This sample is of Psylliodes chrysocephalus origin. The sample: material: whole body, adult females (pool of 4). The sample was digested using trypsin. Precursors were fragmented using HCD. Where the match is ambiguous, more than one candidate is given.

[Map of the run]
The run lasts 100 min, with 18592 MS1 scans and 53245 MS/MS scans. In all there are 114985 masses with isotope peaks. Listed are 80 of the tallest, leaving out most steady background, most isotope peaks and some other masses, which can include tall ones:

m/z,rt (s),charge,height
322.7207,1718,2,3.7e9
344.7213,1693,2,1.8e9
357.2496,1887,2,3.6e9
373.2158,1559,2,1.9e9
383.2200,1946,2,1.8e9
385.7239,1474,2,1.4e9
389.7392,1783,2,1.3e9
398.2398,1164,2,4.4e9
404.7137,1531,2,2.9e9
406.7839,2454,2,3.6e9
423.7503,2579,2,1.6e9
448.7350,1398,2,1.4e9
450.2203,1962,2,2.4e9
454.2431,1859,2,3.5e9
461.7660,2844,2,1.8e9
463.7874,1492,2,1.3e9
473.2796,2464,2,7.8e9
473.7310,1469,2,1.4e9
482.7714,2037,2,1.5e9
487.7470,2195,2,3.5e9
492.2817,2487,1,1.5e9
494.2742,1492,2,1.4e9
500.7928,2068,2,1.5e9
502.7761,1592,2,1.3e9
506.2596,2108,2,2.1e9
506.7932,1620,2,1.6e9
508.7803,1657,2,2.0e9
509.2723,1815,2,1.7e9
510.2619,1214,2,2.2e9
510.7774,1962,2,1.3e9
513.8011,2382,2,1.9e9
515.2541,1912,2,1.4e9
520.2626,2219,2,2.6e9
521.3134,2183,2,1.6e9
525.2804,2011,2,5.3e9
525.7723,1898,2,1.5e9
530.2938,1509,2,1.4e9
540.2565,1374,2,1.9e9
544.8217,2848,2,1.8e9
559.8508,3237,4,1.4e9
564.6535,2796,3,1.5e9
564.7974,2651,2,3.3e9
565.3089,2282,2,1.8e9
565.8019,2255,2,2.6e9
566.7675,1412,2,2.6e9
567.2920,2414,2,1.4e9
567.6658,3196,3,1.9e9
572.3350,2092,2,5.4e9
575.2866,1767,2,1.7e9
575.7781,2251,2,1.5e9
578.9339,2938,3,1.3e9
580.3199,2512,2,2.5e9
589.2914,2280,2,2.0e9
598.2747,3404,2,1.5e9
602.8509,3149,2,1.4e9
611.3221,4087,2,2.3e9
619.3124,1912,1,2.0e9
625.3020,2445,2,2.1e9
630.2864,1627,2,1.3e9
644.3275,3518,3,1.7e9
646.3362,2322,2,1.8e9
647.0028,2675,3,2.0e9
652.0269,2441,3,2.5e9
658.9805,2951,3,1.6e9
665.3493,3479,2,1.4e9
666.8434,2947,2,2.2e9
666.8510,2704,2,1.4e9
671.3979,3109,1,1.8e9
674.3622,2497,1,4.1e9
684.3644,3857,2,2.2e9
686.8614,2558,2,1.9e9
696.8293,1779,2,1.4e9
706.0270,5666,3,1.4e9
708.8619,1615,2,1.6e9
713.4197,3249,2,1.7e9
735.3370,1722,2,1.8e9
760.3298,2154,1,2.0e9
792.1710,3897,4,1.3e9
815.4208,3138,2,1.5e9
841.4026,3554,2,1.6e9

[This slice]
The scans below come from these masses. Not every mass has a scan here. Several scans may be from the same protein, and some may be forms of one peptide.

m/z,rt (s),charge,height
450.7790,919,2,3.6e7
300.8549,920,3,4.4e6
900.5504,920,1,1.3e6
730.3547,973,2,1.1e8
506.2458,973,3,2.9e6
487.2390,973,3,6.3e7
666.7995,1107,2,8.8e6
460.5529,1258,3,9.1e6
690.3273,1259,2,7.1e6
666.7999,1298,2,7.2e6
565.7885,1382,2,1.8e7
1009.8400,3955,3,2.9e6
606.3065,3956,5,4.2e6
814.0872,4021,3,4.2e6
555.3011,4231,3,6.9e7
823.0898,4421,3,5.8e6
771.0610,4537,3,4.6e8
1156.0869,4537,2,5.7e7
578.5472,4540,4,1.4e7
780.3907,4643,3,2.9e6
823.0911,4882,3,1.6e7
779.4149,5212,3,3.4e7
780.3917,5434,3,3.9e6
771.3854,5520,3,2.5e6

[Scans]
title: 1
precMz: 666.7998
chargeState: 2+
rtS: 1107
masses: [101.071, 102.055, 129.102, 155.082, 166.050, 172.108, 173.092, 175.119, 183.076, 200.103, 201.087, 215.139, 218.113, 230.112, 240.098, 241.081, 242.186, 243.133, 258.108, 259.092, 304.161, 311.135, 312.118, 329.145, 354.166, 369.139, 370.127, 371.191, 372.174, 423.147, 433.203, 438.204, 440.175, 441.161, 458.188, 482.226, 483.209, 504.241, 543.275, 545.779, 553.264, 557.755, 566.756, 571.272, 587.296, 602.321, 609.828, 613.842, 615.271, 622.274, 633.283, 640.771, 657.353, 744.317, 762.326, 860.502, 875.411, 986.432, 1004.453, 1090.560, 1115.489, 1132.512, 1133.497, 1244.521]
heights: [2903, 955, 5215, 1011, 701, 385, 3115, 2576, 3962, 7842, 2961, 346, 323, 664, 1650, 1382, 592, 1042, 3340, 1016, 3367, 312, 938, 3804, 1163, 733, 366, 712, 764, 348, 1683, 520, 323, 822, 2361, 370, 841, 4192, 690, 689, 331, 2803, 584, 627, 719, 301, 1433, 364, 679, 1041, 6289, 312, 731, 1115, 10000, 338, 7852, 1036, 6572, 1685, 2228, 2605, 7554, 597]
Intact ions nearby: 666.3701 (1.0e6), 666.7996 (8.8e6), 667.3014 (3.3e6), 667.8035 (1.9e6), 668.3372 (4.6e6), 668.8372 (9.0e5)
Proposed peptides:
#1 AQQ[Deamidated]ELEEAEER (90%)
#2 AQ[Deamidated]QELEEAEER (5%)
From: Myosin heavy chain, muscle (PSYICH_LOCUS1747, A0A9P0CBR1)
Assigned peaks for the first candidate: 101.071 (imm Q) | 102.055 (imm E) | 172.108 (a2) | 173.092 (int EA-CO) | 175.119 (y1) | 183.076 (b2-NH3) | 200.103 (b2) | 201.087 (int EA) | 215.139 (int EL-CO) | 230.112 (int QQ[Deamidated]-CO) | 241.081 (int Q[Deamidated]E-H2O) | 243.133 (int EL) | 258.108 (int QQ[Deamidated]) | 259.092 (int Q[Deamidated]E) | 304.161 (y2) | 311.135 (b3-H2O) | 312.118 (b3-NH3) | 329.145 (b3) | 354.166 (int Q[Deamidated]EL-H2O) | 372.174 (int Q[Deamidated]EL) | 433.203 (y3) | 438.204 (y7^2) | 440.175 (b4-H2O) | 441.161 (b4-NH3) | 458.188 (b4) | 504.241 (y4) | 543.275 (a5) | 553.264 (b5-H2O) | 571.272 (b5) | 615.271 (y5-H2O) | 622.274 (y10-H2O^2) | 633.283 (y5) | 744.317 (y6-H2O) | 762.326 (y6) | 875.411 (y7) | 1004.453 (y8) | 1115.489 (y9-H2O) | 1133.497 (y9) | 1244.521 (y10-NH3)

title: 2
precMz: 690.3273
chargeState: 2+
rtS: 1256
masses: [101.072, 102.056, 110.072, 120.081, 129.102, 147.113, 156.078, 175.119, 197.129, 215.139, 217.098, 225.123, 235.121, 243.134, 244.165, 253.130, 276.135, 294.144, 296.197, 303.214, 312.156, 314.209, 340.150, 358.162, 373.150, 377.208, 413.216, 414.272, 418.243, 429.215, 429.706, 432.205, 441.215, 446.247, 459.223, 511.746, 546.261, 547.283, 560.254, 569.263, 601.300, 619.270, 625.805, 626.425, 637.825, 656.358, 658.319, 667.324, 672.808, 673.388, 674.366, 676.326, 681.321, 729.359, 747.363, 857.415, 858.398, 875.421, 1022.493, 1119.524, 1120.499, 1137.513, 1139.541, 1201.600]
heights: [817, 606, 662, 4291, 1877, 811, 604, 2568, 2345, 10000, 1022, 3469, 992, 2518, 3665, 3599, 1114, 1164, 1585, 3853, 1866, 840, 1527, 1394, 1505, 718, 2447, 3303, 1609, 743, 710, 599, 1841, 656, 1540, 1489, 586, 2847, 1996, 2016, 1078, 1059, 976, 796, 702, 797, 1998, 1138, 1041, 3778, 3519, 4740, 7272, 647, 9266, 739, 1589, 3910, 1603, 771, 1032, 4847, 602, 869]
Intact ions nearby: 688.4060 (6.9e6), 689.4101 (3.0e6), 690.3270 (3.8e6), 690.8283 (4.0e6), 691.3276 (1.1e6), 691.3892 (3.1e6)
Proposed peptides:
#1 ELS[Formyl]FQAEEDRK (90%)
From: Myosin heavy chain, muscle (PSYICH_LOCUS1747, A0A9P0CBR1)
Assigned peaks: 101.072 (imm Q) | 102.056 (a1) | 120.081 (imm F) | 129.102 (y1-H2O) | 147.113 (y1) | 215.139 (a2) | 225.123 (b2-H2O) | 243.134 (b2) | 276.135 (int FQ) | 303.214 (y2) | 340.150 (b3-H2O) | 358.162 (b3) | 418.243 (y3) | 429.706 (y7-NH3^2) | 511.746 (y8^2) | 547.283 (y4) | 560.254 (y9-H2O^2) | 569.263 (y9^2) | 625.805 (y10^2) | 658.319 (y5-H2O) | 676.326 (y5) | 681.321 (prec-H2O^2) | 729.359 (y6-H2O) | 747.363 (y6) | 857.415 (y7-H2O) | 858.398 (y7-NH3) | 875.421 (y7) | 1022.493 (y8) | 1120.499 (y9-NH3) | 1137.513 (y9)

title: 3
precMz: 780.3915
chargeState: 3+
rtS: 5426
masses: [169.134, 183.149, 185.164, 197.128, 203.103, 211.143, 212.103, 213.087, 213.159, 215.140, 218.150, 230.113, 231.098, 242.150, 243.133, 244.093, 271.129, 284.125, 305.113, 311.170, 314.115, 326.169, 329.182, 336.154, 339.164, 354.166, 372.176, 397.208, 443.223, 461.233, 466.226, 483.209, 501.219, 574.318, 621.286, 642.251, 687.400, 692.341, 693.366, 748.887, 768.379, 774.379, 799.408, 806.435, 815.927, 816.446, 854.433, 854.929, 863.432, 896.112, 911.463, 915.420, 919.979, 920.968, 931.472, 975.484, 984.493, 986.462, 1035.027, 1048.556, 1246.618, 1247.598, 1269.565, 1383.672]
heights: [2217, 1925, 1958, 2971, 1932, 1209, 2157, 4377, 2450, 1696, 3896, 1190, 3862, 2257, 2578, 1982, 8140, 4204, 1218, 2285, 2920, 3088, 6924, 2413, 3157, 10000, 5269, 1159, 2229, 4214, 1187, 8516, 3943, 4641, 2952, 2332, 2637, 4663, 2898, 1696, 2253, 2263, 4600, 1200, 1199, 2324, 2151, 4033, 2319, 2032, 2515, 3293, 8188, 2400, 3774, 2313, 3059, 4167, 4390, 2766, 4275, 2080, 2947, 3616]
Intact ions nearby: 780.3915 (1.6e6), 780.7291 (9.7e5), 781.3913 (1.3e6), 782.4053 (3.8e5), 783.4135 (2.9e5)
Proposed peptides:
#1 [Formyl]-LETELQTLHSDLDELLNEAK (75%)
From: Myosin heavy chain, muscle (PSYICH_LOCUS1747, A0A9P0CBR1), if the peptide is right
Assigned peaks: 197.128 (int TL-H2O) | 203.103 (int ET-CO) | 212.103 (int QT-H2O) | 213.087 (int ET-H2O) | 215.140 (int TL) | 218.150 (y2) | 230.113 (int QT) | 231.098 (int ET) | 242.150 (int LQ) | 243.133 (a2) | 244.093 (int NE) | 271.129 (b2) | 329.182 (y3-H2O) | 354.166 (b3-H2O) | 372.176 (b3) | 443.223 (y4-H2O) | 461.233 (y4) | 483.209 (b4-H2O) | 501.219 (b4) | 574.318 (y5) | 687.400 (y6) | 692.341 (y12^2) | 748.887 (y13^2) | 774.379 (prec-H2O^3) | 799.408 (y14^2) | 816.446 (y7) | 854.433 (y15-H2O^2) | 854.929 (y15-NH3^2) | 863.432 (y15^2) | 911.463 (y16-NH3^2) | 919.979 (y16^2) | 931.472 (y8) | 975.484 (y17-H2O^2) | 984.493 (y17^2) | 1035.027 (y18^2) | 1246.618 (y11) | 1383.672 (y12)

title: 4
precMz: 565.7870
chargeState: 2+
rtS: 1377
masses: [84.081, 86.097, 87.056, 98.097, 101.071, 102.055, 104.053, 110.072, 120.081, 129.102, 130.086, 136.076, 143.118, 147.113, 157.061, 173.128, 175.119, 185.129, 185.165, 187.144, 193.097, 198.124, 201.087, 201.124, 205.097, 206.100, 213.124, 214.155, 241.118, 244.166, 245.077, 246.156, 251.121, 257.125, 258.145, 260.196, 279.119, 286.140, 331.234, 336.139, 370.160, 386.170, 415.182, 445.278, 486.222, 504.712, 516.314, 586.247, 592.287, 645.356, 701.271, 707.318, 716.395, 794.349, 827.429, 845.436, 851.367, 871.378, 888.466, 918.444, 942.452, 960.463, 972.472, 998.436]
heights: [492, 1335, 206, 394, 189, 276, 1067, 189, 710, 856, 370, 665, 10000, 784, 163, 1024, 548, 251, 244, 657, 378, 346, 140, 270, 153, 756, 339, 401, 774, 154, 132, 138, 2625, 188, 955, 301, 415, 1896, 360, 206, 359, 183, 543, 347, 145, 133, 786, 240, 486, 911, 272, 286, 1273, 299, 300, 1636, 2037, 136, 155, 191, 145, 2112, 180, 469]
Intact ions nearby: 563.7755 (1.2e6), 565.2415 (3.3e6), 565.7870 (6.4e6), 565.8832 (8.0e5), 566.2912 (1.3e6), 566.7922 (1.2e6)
Proposed peptides:
#1 [Carbamidomethyl]-LDEAEANALK (80%)
From: Myosin heavy chain, muscle (PSYICH_LOCUS1747, A0A9P0CBR1), if the peptide is right
Assigned peaks: 84.081 (imm K-NH3) | 86.097 (imm L/I) | 87.056 (imm N) | 102.055 (imm E) | 129.102 (y1-H2O) | 130.086 (y1-NH3) | 143.118 (a1) | 147.113 (y1) | 185.129 (int AL) | 201.087 (int EA) | 245.077 (int DE) | 257.125 (int ANA) | 258.145 (a2) | 260.196 (y2) | 286.140 (b2) | 331.234 (y3) | 386.170 (int AEAN) | 415.182 (b3) | 445.278 (y4) | 486.222 (b4) | 516.314 (y5) | 645.356 (y6) | 716.395 (y7) | 827.429 (y8-H2O) | 845.436 (y8) | 871.378 (b8) | 942.452 (y9-H2O) | 960.463 (y9)

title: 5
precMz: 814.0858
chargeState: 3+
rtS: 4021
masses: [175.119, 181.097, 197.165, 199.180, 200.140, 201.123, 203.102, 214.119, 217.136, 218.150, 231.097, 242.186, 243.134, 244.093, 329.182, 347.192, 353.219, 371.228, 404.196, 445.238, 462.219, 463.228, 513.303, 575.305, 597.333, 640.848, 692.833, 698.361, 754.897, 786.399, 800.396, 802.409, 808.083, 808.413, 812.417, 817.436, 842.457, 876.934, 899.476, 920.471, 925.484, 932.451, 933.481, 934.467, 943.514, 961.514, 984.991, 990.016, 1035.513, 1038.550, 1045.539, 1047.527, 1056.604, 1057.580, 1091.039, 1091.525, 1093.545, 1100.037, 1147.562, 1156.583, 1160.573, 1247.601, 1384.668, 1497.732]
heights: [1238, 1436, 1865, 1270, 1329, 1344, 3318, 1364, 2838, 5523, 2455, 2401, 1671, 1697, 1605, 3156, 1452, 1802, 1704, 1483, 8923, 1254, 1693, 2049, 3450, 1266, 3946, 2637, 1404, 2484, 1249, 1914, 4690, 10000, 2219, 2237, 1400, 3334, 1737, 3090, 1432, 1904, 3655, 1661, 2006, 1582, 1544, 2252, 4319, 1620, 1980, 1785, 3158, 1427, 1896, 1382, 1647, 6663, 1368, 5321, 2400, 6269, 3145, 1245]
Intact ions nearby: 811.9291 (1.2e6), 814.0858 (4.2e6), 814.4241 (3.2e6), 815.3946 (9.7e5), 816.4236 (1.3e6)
Proposed peptides:
#1 KLETELQTLHSDLDELLN[Deamidated]EAK (99%)
From: Myosin heavy chain, muscle (PSYICH_LOCUS1747, A0A9P0CBR1)
Assigned peaks: 200.140 (y2-H2O) | 201.123 (y2-NH3) | 203.102 (int ET-CO) | 218.150 (y2) | 231.097 (int ET) | 242.186 (b2) | 243.134 (int LE) | 329.182 (y3-H2O) | 347.192 (y3) | 353.219 (b3-H2O) | 371.228 (b3) | 462.219 (y4) | 575.305 (y5) | 597.333 (b10^2) | 640.848 (b11^2) | 692.833 (y12^2) | 698.361 (b12^2) | 754.897 (b13^2) | 800.396 (y7-NH3) | 808.083 (prec-H2O^3) | 808.413 (prec-NH3^3) | 812.417 (b14^2) | 817.436 (y7) | 842.457 (b7) | 876.934 (b15^2) | 920.471 (y16^2) | 925.484 (b8-H2O) | 932.451 (y8) | 933.481 (b16^2) | 943.514 (b8) | 984.991 (y17^2) | 990.016 (b17^2) | 1035.513 (y18^2) | 1045.539 (y9) | 1047.527 (b18^2) | 1056.604 (b9) | 1091.039 (y19-H2O^2) | 1091.525 (y19-NH3^2) | 1100.037 (y19^2) | 1147.562 (b20^2) | 1156.583 (y20^2) | 1160.573 (y10) | 1247.601 (y11) | 1384.668 (y12) | 1497.732 (y13)

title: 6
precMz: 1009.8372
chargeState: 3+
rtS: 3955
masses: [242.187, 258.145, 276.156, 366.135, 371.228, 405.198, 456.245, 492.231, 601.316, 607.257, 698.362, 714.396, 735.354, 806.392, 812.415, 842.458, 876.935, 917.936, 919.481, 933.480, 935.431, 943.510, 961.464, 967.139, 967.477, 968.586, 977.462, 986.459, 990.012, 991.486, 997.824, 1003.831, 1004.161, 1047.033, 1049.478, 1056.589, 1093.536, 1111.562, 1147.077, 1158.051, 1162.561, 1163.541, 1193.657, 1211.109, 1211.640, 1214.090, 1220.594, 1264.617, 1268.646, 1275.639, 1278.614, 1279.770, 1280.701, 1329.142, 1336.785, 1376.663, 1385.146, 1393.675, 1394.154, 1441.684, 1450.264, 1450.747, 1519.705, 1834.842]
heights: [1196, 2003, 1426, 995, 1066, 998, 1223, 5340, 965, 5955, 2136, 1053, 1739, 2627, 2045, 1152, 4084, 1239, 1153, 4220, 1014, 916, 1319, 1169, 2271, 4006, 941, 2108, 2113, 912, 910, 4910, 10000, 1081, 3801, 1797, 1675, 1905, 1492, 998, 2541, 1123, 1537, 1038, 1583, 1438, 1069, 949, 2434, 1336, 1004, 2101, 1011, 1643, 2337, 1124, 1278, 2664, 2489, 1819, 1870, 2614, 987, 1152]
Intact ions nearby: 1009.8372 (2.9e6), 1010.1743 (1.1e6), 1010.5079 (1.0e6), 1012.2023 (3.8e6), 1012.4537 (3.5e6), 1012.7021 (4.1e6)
Against scan 5, this peptide measures about 587.25 Da heavier. Shared peaks include that scan's b7, b8, b9, b12^2, b14^2, b15^2, b16^2 and b17^2. Shifted by that mass, divided by the ion's charge: that scan's y4 to 1049.478 (y9 here), y5 to 1162.561 (y10 here), y8 to 1519.705 (y13 here), y11 to 1834.842 (y16 here), y12^2 to 986.459 (y17^2 here).
Proposed peptides:
#1 KLETELQTLHSDLDELLNEAKN[Deamidated]SEEK (99%)
From: Myosin heavy chain, muscle (PSYICH_LOCUS1747, A0A9P0CBR1)
Assigned peaks: 242.187 (b2) | 258.145 (y2-H2O) | 276.156 (y2) | 371.228 (b3) | 405.198 (y3) | 492.231 (y4) | 601.316 (b5) | 607.257 (y5) | 698.362 (b12^2) | 714.396 (b6) | 735.354 (y6) | 806.392 (y7) | 812.415 (b14^2) | 842.458 (b7) | 876.935 (b15^2) | 917.936 (y16^2) | 933.480 (b16^2) | 935.431 (y8) | 943.510 (b8) | 967.139 (y25^3) | 967.477 (y25^3+i) | 977.462 (y17-H2O^2) | 986.459 (y17^2) | 990.012 (b17^2) | 1003.831 (prec-H2O^3) | 1004.161 (prec-NH3^3) | 1047.033 (b18^2) | 1049.478 (y9) | 1056.589 (b9) | 1093.536 (y19^2) | 1111.562 (b19^2) | 1147.077 (b20^2) | 1162.561 (y10) | 1193.657 (b10) | 1211.109 (b21^2) | 1214.090 (y21^2) | 1268.646 (b22^2) | 1275.639 (y11) | 1278.614 (y22^2) | 1280.701 (b11) | 1329.142 (y23^2) | 1376.663 (b24^2) | 1385.146 (y24-NH3^2) | 1393.675 (y24^2) | 1441.684 (y25-NH3^2) | 1519.705 (y13) | 1834.842 (y16)

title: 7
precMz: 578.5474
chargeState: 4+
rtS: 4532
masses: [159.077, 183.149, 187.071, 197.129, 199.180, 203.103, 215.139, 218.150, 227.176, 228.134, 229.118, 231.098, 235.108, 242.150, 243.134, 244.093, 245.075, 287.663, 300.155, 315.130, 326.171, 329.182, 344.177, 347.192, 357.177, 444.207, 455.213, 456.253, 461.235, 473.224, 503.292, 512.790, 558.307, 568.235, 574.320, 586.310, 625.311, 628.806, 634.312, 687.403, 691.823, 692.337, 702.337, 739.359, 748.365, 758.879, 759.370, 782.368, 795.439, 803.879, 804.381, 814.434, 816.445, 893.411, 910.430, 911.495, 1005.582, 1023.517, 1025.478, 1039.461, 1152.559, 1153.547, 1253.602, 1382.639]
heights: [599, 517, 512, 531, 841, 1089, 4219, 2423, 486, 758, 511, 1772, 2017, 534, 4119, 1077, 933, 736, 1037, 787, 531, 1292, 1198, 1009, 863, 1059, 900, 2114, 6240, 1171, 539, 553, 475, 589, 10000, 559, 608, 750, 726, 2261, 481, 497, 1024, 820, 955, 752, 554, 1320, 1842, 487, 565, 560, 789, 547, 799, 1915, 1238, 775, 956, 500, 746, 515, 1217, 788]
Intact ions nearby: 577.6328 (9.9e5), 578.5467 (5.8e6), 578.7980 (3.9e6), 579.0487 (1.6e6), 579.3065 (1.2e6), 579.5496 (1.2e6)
Proposed peptides:
#1 LETELQTLHSDLDELLNEAK (99%)
From: Myosin heavy chain, muscle (PSYICH_LOCUS1747, A0A9P0CBR1)
Assigned peaks: 199.180 (int LL-CO) | 203.103 (int ET-CO) | 215.139 (a2) | 218.150 (y2) | 227.176 (int LL) | 228.134 (int LN) | 229.118 (int DL) | 231.098 (int ET) | 242.150 (int LQ) | 243.134 (b2) | 244.093 (int NE) | 245.075 (int DE) | 287.663 (y5^2) | 315.130 (int NEA) | 326.171 (b3-H2O) | 329.182 (y3-H2O) | 347.192 (y3) | 357.177 (int LNE) | 444.207 (y4-NH3) | 455.213 (b4-H2O) | 461.235 (y4) | 473.224 (b4) | 574.320 (y5) | 586.310 (b5) | 625.311 (b11-H2O^2) | 634.312 (b11^2) | 687.403 (y6) | 692.337 (y12^2) | 739.359 (b13-H2O^2) | 748.365 (b13^2) | 803.879 (b14-H2O^2) | 804.381 (b14-NH3^2) | 816.445 (y7)

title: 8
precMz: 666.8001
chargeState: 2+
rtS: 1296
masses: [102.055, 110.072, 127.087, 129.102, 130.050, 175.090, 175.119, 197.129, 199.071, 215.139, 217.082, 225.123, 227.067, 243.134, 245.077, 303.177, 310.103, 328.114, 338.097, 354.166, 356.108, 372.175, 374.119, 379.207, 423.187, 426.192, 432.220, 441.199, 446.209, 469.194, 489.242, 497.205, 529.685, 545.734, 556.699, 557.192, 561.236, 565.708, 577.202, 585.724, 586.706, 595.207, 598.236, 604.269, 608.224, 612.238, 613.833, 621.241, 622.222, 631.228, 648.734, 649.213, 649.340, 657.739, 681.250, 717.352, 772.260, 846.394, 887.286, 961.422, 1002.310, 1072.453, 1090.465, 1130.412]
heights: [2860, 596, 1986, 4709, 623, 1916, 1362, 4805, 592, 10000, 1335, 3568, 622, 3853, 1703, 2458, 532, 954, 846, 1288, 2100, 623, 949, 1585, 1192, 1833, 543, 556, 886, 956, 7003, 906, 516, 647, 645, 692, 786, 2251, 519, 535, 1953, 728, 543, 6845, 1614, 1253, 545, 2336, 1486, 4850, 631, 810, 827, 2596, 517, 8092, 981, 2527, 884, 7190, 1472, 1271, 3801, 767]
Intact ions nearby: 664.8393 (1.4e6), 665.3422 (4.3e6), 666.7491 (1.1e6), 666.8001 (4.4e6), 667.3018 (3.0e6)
Proposed peptides:
#1 ELEN[Deamidated]ELDGEQR (99%)
From: Myosin heavy chain, muscle (PSYICH_LOCUS1747, A0A9P0CBR1)
Assigned peaks: 102.055 (a1) | 175.119 (y1) | 215.139 (a2) | 217.082 (int EN[Deamidated]-CO) | 225.123 (b2-H2O) | 227.067 (int EN[Deamidated]-H2O) | 243.134 (b2) | 245.077 (int EN[Deamidated]) | 303.177 (y2) | 354.166 (b3-H2O) | 356.108 (int EN[Deamidated]E-H2O) | 372.175 (b3) | 374.119 (int EN[Deamidated]E) | 432.220 (y3) | 469.194 (b4-H2O) | 489.242 (y4) | 545.734 (y9^2) | 598.236 (b5-H2O) | 604.269 (y5) | 717.352 (y6) | 846.394 (y7) | 961.422 (y8) | 1072.453 (y9-H2O) | 1090.465 (y9)

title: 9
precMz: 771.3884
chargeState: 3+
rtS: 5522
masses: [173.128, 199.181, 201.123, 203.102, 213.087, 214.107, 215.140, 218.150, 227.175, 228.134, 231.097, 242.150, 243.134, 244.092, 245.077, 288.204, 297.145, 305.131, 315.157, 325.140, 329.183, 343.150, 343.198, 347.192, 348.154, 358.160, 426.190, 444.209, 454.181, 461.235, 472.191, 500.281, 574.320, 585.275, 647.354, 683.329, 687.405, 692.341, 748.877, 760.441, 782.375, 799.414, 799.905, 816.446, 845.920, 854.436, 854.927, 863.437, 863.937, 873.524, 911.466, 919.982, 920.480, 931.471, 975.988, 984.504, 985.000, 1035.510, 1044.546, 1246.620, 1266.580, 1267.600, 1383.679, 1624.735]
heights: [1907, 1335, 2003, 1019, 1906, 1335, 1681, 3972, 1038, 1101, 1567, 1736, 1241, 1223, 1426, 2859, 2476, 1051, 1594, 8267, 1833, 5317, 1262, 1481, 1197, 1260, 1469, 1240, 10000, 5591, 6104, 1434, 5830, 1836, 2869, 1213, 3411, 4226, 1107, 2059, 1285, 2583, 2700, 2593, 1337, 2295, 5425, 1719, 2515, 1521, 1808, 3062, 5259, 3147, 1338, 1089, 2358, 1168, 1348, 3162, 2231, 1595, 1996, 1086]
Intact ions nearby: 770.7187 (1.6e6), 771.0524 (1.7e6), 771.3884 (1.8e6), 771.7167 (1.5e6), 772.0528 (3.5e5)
Relative to scan 7, this peptide measures about 0.98 Da heavier. The peaks in common include scan 7's b2, y2, y3, y4, y5, y6, y7 and y12^2.
Proposed peptides:
#1 LETELQ[Deamidated]TLHSDLDELLNEAK (70%)
#2 LETELQTLHSDLDELLNEAK picked at isotope +1 (10%)
From: Myosin heavy chain, muscle (PSYICH_LOCUS1747, A0A9P0CBR1)
Assigned peaks for the first candidate: 199.181 (int LL-CO) | 201.123 (y2-NH3) | 203.102 (int ET-CO) | 213.087 (int ET-H2O) | 215.140 (a2) | 218.150 (y2) | 227.175 (int LL) | 228.134 (int LN) | 231.097 (int ET) | 243.134 (b2) | 244.092 (int NE) | 245.077 (int DE) | 329.183 (y3-H2O) | 347.192 (y3) | 358.160 (int LDE) | 444.209 (y4-NH3) | 461.235 (y4) | 574.320 (y5) | 683.329 (y12-H2O^2) | 687.405 (y6) | 692.341 (y12^2) | 748.877 (y13^2) | 799.414 (y14^2) | 816.446 (y7) | 854.927 (y15-H2O^2) | 863.937 (y15^2) | 911.466 (b8-H2O) | 920.480 (y16^2) | 931.471 (y8) | 975.988 (y17-H2O^2) | 985.000 (y17^2) | 1035.510 (y18^2) | 1044.546 (y9) | 1246.620 (y11) | 1383.679 (y12)

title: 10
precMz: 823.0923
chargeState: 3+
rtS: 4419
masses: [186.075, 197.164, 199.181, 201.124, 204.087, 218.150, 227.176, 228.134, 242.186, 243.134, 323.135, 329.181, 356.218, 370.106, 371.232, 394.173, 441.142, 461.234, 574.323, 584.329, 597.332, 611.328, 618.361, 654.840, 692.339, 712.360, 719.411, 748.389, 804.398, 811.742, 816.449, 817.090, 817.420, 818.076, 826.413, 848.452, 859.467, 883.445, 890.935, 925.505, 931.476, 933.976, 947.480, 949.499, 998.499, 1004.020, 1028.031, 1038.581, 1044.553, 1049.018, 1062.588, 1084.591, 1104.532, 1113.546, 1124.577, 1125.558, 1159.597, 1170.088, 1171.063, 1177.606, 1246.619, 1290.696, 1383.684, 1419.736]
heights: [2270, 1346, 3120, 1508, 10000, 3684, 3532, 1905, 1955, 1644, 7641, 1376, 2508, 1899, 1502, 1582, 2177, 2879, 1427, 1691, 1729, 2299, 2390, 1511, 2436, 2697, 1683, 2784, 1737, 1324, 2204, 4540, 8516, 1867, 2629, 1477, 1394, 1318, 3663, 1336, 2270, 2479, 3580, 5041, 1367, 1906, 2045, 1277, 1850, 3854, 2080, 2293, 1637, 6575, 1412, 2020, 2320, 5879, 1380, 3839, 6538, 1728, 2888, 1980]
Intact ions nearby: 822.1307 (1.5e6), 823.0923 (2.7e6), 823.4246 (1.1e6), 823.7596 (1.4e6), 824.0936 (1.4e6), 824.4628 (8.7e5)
Relative to scan 5, the neutral mass is about 27.02 Da heavier. The peaks in common include scan 5's b2, b3 and y2. Moved by the same mass, divided by the ion's charge: that scan's y16^2 to 933.976, y17^2 to 998.499, y18^2 to 1049.018, y19^2 to 1113.546, y20^2 to 1170.088.
Proposed peptides:
#1 KLETELQT[Formyl]LHSDLDELLNEAK (80%)
From: Myosin heavy chain, muscle (PSYICH_LOCUS1747, A0A9P0CBR1), if the peptide is right
Assigned peaks: 199.181 (int LL-CO) | 201.124 (y2-NH3) | 218.150 (y2) | 227.176 (int LL) | 228.134 (int LN) | 242.186 (b2) | 243.134 (int LE) | 329.181 (y3-H2O) | 356.218 (int ELL) | 371.232 (b3) | 461.234 (y4) | 574.323 (y5) | 611.328 (b10^2) | 654.840 (b11^2) | 692.339 (y12^2) | 712.360 (b12^2) | 804.398 (y14-H2O^2) | 816.449 (y7) | 817.090 (prec-H2O^3) | 817.420 (prec-NH3^3) | 826.413 (b14^2) | 890.935 (b15^2) | 931.476 (y8) | 933.976 (y16^2) | 947.480 (b16^2) | 998.499 (y17^2) | 1004.020 (b17^2) | 1044.553 (y9) | 1049.018 (y18^2) | 1084.591 (b9) | 1104.532 (y19-H2O^2) | 1113.546 (y19^2) | 1125.558 (b19^2) | 1159.597 (y10) | 1170.088 (y20^2) | 1246.619 (y11) | 1383.684 (y12)

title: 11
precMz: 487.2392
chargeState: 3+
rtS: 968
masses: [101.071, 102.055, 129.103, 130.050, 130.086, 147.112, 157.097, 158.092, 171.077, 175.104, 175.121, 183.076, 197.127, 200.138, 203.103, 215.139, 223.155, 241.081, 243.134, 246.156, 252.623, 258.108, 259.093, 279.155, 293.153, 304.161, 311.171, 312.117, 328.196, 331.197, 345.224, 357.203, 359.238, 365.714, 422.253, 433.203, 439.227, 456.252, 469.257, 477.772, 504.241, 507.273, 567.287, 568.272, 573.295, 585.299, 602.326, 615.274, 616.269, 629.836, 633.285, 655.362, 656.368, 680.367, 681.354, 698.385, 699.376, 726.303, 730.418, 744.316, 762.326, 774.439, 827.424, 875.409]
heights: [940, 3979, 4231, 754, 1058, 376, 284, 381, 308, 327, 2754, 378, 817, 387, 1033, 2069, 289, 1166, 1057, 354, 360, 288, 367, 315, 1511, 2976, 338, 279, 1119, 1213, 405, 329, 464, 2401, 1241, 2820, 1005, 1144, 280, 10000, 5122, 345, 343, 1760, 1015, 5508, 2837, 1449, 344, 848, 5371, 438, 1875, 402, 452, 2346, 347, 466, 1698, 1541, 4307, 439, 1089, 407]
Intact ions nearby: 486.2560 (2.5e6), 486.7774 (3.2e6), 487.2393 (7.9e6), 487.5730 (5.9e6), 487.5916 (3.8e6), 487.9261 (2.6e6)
Compared with scan 1, the neutral mass is about 127.11 Da heavier. The peaks in common include scan 1's y1, y2, y3, y4, y5, y6 and y7. Moved by the same mass: scan 1's b3 to 456.252 (b4 here), b4 to 585.299 (b5 here), b5 to 698.385 (b6 here).
Proposed peptides:
#1 KAQQELEEAEER (99%)
From: Myosin heavy chain, muscle (PSYICH_LOCUS1747, A0A9P0CBR1)
Assigned peaks: 101.071 (imm Q) | 102.055 (imm E) | 158.092 (y1-NH3) | 175.121 (y1) | 200.138 (b2) | 215.139 (int EL-CO) | 241.081 (int EE-H2O) | 243.134 (int EL) | 252.623 (y4^2) | 258.108 (int QE) | 259.093 (int EE) | 293.153 (b5^2) | 304.161 (y2) | 311.171 (b3-NH3) | 328.196 (b3) | 433.203 (y3) | 439.227 (b4-NH3) | 456.252 (b4) | 504.241 (y4) | 567.287 (b5-H2O) | 568.272 (b5-NH3) | 585.299 (b5) | 615.274 (y5-H2O) | 633.285 (y5) | 680.367 (b6-H2O) | 681.354 (b6-NH3) | 698.385 (b6) | 744.316 (y6-H2O) | 762.326 (y6) | 827.424 (b7) | 875.409 (y7)

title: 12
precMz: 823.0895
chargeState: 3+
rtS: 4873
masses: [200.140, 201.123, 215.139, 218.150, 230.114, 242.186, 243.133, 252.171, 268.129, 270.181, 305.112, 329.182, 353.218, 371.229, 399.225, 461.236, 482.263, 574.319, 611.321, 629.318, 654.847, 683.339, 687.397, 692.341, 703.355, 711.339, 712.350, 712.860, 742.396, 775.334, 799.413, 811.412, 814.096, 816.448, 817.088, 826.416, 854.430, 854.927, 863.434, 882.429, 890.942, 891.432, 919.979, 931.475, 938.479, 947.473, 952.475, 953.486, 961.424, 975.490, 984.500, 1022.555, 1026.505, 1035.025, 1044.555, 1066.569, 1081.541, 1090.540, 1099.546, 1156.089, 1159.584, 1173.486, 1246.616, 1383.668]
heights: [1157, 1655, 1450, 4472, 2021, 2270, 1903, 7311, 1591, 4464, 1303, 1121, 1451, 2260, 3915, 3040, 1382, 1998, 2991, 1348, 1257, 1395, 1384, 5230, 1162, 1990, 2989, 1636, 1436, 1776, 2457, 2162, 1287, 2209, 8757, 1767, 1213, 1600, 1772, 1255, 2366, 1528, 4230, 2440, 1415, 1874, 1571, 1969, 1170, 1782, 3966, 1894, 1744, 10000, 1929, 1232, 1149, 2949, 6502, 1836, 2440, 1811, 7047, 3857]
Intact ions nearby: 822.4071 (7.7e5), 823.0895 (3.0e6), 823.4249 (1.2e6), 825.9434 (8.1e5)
Compared with scan 7, this peptide measures about 156.09 Da heavier. Shared peaks include that scan's y2, y4, y5, y6, y7 and y12^2. Moved by the same mass, divided by the ion's charge: that scan's b2 to 399.225 (b3 here), b4 to 629.318 (b5 here), b5 to 742.396 (b6 here), b11^2 to 712.350 (b12^2 here), b13^2 to 826.416 (b14^2 here).
Proposed peptides:
#1 [Formyl]-KLETELQTLHSDLDELLNEAK (90%)
From: Myosin heavy chain, muscle (PSYICH_LOCUS1747, A0A9P0CBR1)
Assigned peaks: 200.140 (y2-H2O) | 201.123 (y2-NH3) | 215.139 (int TL) | 218.150 (y2) | 230.114 (int QT) | 242.186 (a2) | 243.133 (int LE) | 252.171 (b2-H2O) | 270.181 (b2) | 329.182 (y3-H2O) | 371.229 (a3) | 399.225 (b3) | 461.236 (y4) | 482.263 (b4-H2O) | 574.319 (y5) | 611.321 (b10^2) | 629.318 (b5) | 654.847 (b11^2) | 683.339 (y12-H2O^2) | 687.397 (y6) | 692.341 (y12^2) | 703.355 (b12-H2O^2) | 712.350 (b12^2) | 742.396 (b6) | 799.413 (y14^2) | 816.448 (y7) | 817.088 (prec-H2O^3) | 826.416 (b14^2) | 854.430 (y15-H2O^2) | 854.927 (y15-NH3^2) | 863.434 (y15^2) | 882.429 (b15-NH3^2) | 890.942 (b15^2) | 919.979 (y16^2) | 931.475 (y8) | 938.479 (b16-H2O^2) | 947.473 (b16^2) | 953.486 (b8-H2O) | 975.490 (y17-H2O^2) | 984.500 (y17^2) | 1026.505 (y18-NH3^2) | 1035.025 (y18^2) | 1044.555 (y9) | 1066.569 (b9-H2O) | 1090.540 (y19-H2O^2) | 1099.546 (y19^2) | 1156.089 (y20^2) | 1159.584 (y10) | 1246.616 (y11) | 1383.668 (y12)

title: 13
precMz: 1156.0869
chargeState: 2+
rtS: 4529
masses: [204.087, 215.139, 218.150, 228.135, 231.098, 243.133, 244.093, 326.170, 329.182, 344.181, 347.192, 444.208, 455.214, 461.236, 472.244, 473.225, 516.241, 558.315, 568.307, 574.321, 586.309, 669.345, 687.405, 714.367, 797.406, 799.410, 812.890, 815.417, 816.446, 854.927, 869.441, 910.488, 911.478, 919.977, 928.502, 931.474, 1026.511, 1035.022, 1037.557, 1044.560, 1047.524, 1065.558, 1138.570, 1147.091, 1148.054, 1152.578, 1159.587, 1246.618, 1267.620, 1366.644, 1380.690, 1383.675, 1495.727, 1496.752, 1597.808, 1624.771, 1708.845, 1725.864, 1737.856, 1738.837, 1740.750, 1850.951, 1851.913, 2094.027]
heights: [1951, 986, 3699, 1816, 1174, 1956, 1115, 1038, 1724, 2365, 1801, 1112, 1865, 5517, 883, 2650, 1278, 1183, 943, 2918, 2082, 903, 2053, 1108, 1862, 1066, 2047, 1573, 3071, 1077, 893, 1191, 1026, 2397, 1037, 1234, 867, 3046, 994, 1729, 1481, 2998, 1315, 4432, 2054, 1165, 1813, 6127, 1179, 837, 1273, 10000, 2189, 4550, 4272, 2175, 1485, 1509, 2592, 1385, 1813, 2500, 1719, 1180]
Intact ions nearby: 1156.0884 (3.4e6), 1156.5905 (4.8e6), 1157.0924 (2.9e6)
Same neutral mass as scan 7, at another charge and at about the same time. Recurring here: scan 7's b4, b5, y2, y3, y4, y5, y6 and y7.
Proposed peptides:
#1 LETELQTLHSDLDELLNEAK (99%)
From: Myosin heavy chain, muscle (PSYICH_LOCUS1747, A0A9P0CBR1)
Assigned peaks: 215.139 (a2) | 218.150 (y2) | 228.135 (int LN) | 231.098 (int ET) | 243.133 (b2) | 244.093 (int NE) | 326.170 (b3-H2O) | 329.182 (y3-H2O) | 344.181 (b3) | 347.192 (y3) | 444.208 (y4-NH3) | 455.214 (b4-H2O) | 461.236 (y4) | 472.244 (int TELQ) | 473.225 (b4) | 558.315 (a5) | 574.321 (y5) | 586.309 (b5) | 687.405 (y6) | 714.367 (b6) | 797.406 (b7-H2O) | 799.410 (y14^2) | 812.890 (b14^2) | 815.417 (b7) | 816.446 (y7) | 854.927 (y15-NH3^2) | 869.441 (b15^2) | 910.488 (b8-H2O) | 911.478 (b8-NH3) | 919.977 (y16^2) | 928.502 (b8) | 931.474 (y8) | 1026.511 (y18-NH3^2) | 1035.022 (y18^2) | 1037.557 (a9) | 1044.560 (y9) | 1047.524 (b18^2) | 1065.558 (b9) | 1147.091 (prec-H2O^2) | 1159.587 (y10) | 1246.618 (y11) | 1267.620 (b11) | 1366.644 (y12-NH3) | 1380.690 (b12) | 1383.675 (y12) | 1495.727 (b13) | 1496.752 (y13) | 1597.808 (y14) | 1624.771 (b14) | 1708.845 (y15-NH3) | 1725.864 (y15) | 1737.856 (b15) | 1850.951 (b16) | 2094.027 (b18)

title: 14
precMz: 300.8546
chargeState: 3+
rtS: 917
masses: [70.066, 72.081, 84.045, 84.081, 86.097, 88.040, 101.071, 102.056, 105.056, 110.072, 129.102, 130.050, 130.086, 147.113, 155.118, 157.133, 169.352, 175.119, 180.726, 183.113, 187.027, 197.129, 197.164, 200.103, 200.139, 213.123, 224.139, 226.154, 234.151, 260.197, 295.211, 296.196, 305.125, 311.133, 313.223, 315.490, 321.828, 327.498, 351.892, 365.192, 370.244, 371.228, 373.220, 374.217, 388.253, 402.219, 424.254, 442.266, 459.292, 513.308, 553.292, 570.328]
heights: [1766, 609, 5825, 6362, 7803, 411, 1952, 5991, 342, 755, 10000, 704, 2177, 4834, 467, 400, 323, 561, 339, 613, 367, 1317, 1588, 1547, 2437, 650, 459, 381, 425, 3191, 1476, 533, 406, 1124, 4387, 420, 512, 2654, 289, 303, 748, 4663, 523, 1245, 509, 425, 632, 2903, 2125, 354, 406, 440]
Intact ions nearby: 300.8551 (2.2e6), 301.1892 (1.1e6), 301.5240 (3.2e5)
Proposed peptides:
#1 KALEAQIK (99%)
From: Myosin heavy chain, muscle (PSYICH_LOCUS1747, A0A9P0CBR1)
Assigned peaks: 84.045 (imm E-H2O) | 84.081 (imm K-NH3) | 86.097 (imm L/I) | 101.071 (imm Q) | 102.056 (imm E) | 129.102 (y1-H2O) | 130.086 (y1-NH3) | 147.113 (y1) | 183.113 (b2-NH3) | 200.103 (int AQ) | 200.139 (b2) | 213.123 (b4-NH3^2) | 260.197 (y2) | 295.211 (b3-H2O) | 296.196 (b3-NH3) | 313.223 (b3) | 370.244 (y3-H2O) | 371.228 (y3-NH3) | 388.253 (y3) | 424.254 (b4-H2O) | 442.266 (b4) | 459.292 (y4) | 513.308 (b5) | 570.328 (y5-H2O)

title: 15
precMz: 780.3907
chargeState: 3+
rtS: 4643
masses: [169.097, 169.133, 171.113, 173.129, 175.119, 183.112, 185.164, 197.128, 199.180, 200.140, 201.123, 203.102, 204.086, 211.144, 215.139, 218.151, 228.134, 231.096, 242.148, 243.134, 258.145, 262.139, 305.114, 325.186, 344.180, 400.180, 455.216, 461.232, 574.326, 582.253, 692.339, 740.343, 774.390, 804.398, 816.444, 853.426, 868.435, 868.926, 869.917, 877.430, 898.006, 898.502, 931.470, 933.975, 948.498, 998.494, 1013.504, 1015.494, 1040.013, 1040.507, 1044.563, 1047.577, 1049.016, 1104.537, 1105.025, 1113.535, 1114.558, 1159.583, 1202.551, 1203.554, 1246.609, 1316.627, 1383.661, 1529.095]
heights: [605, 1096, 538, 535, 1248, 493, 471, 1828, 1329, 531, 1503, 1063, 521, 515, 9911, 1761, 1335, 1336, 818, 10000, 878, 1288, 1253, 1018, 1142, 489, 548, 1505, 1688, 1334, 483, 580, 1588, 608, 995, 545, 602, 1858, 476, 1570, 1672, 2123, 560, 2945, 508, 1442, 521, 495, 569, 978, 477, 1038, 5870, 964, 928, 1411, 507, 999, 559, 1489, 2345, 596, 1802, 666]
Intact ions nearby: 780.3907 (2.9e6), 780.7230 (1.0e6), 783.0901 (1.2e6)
Compared with scan 7, the neutral mass is about 27.99 Da heavier. Recurring here: scan 7's b2, y2, y4, y5, y7 and y12^2.
Proposed peptides:
#1 LETELQT[Formyl]LHSDLDELLNEAK (85%)
From: Myosin heavy chain, muscle (PSYICH_LOCUS1747, A0A9P0CBR1)
Assigned peaks: 200.140 (y2-H2O) | 201.123 (y2-NH3) | 203.102 (int ET-CO) | 215.139 (a2) | 218.151 (y2) | 228.134 (int LN) | 231.096 (int ET) | 242.148 (int LQ) | 243.134 (b2) | 344.180 (b3) | 455.216 (b4-H2O) | 461.232 (y4) | 574.326 (y5) | 692.339 (y12^2) | 774.390 (prec-H2O^3) | 804.398 (y14-H2O^2) | 816.444 (y7) | 868.435 (y15-H2O^2) | 868.926 (y15-NH3^2) | 877.430 (y15^2) | 931.470 (y8) | 933.975 (y16^2) | 998.494 (y17^2) | 1040.013 (y18-H2O^2) | 1040.507 (y18-NH3^2) | 1044.563 (y9) | 1049.016 (y18^2) | 1104.537 (y19-H2O^2) | 1105.025 (y19-NH3^2) | 1113.535 (y19^2) | 1159.583 (y10) | 1246.609 (y11) | 1383.661 (y12)

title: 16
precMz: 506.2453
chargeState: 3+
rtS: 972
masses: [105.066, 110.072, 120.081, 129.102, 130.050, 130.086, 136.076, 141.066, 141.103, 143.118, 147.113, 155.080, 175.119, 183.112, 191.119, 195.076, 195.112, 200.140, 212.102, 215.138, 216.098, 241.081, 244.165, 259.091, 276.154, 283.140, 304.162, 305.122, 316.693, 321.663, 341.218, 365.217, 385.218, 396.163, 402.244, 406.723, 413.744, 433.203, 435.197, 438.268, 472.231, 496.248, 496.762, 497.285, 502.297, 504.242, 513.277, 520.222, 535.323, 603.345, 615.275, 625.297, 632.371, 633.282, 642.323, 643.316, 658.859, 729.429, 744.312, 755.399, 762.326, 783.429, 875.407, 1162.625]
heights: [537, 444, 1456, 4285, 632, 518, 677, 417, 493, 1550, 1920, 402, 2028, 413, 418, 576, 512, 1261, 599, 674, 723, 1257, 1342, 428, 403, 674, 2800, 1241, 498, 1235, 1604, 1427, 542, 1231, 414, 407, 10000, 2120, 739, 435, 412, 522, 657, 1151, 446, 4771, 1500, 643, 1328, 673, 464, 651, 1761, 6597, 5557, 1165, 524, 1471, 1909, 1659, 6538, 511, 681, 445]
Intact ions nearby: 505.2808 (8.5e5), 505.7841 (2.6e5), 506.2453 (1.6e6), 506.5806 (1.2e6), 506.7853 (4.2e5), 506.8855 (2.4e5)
Proposed peptides: unassigned

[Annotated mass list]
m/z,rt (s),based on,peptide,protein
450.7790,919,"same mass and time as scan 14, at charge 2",KALEAQIK,"Myosin heavy chain, muscle (A0A9P0CBR1)"
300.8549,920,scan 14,KALEAQIK,"Myosin heavy chain, muscle (A0A9P0CBR1)"
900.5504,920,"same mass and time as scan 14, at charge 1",KALEAQIK,"Myosin heavy chain, muscle (A0A9P0CBR1)"
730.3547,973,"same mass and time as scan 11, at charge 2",KAQQELEEAEER,"Myosin heavy chain, muscle (A0A9P0CBR1)"
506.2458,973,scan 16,not assigned,-
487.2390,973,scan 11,KAQQELEEAEER,"Myosin heavy chain, muscle (A0A9P0CBR1)"
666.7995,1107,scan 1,AQQ[Deamidated]ELEEAEER (site uncertain),"Myosin heavy chain, muscle (A0A9P0CBR1)"
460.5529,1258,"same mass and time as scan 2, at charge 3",ELS[Formyl]FQAEEDRK,"Myosin heavy chain, muscle (A0A9P0CBR1)"
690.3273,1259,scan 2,ELS[Formyl]FQAEEDRK,"Myosin heavy chain, muscle (A0A9P0CBR1)"
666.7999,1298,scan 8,ELEN[Deamidated]ELDGEQR,"Myosin heavy chain, muscle (A0A9P0CBR1)"
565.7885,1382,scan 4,[Carbamidomethyl]-LDEAEANALK (uncertain),"Myosin heavy chain, muscle (A0A9P0CBR1), if the peptide is right"
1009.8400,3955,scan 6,KLETELQTLHSDLDELLNEAKN[Deamidated]SEEK,"Myosin heavy chain, muscle (A0A9P0CBR1)"
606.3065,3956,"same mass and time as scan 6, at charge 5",KLETELQTLHSDLDELLNEAKN[Deamidated]SEEK,"Myosin heavy chain, muscle (A0A9P0CBR1)"
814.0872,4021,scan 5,KLETELQTLHSDLDELLN[Deamidated]EAK,"Myosin heavy chain, muscle (A0A9P0CBR1)"
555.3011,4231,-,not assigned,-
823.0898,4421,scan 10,KLETELQT[Formyl]LHSDLDELLNEAK (uncertain),"Myosin heavy chain, muscle (A0A9P0CBR1), if the peptide is right"
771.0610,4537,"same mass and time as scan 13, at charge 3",LETELQTLHSDLDELLNEAK,"Myosin heavy chain, muscle (A0A9P0CBR1)"
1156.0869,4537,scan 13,LETELQTLHSDLDELLNEAK,"Myosin heavy chain, muscle (A0A9P0CBR1)"
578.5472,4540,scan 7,LETELQTLHSDLDELLNEAK,"Myosin heavy chain, muscle (A0A9P0CBR1)"
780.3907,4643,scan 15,LETELQT[Formyl]LHSDLDELLNEAK,"Myosin heavy chain, muscle (A0A9P0CBR1)"
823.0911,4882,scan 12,[Formyl]-KLETELQTLHSDLDELLNEAK,"Myosin heavy chain, muscle (A0A9P0CBR1)"
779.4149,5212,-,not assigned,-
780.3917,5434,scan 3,[Formyl]-LETELQTLHSDLDELLNEAK (uncertain),"Myosin heavy chain, muscle (A0A9P0CBR1), if the peptide is right"
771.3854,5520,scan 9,LETELQ[Deamidated]TLHSDLDELLNEAK (uncertain),"Myosin heavy chain, muscle (A0A9P0CBR1)"

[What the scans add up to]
- Scans 1, 2, 5, 6, 7, 8, 9, 11, 12, 13, 14 and 15: 8 peptides of Myosin heavy chain, muscle (PSYICH_LOCUS1747, A0A9P0CBR1). These scans cover residues 1726-1751, 1781-1788, 1818-1828, 1846-1856 and 1895-1906 of its 1962 residues. Scans 3, 4 and 10 may belong here too.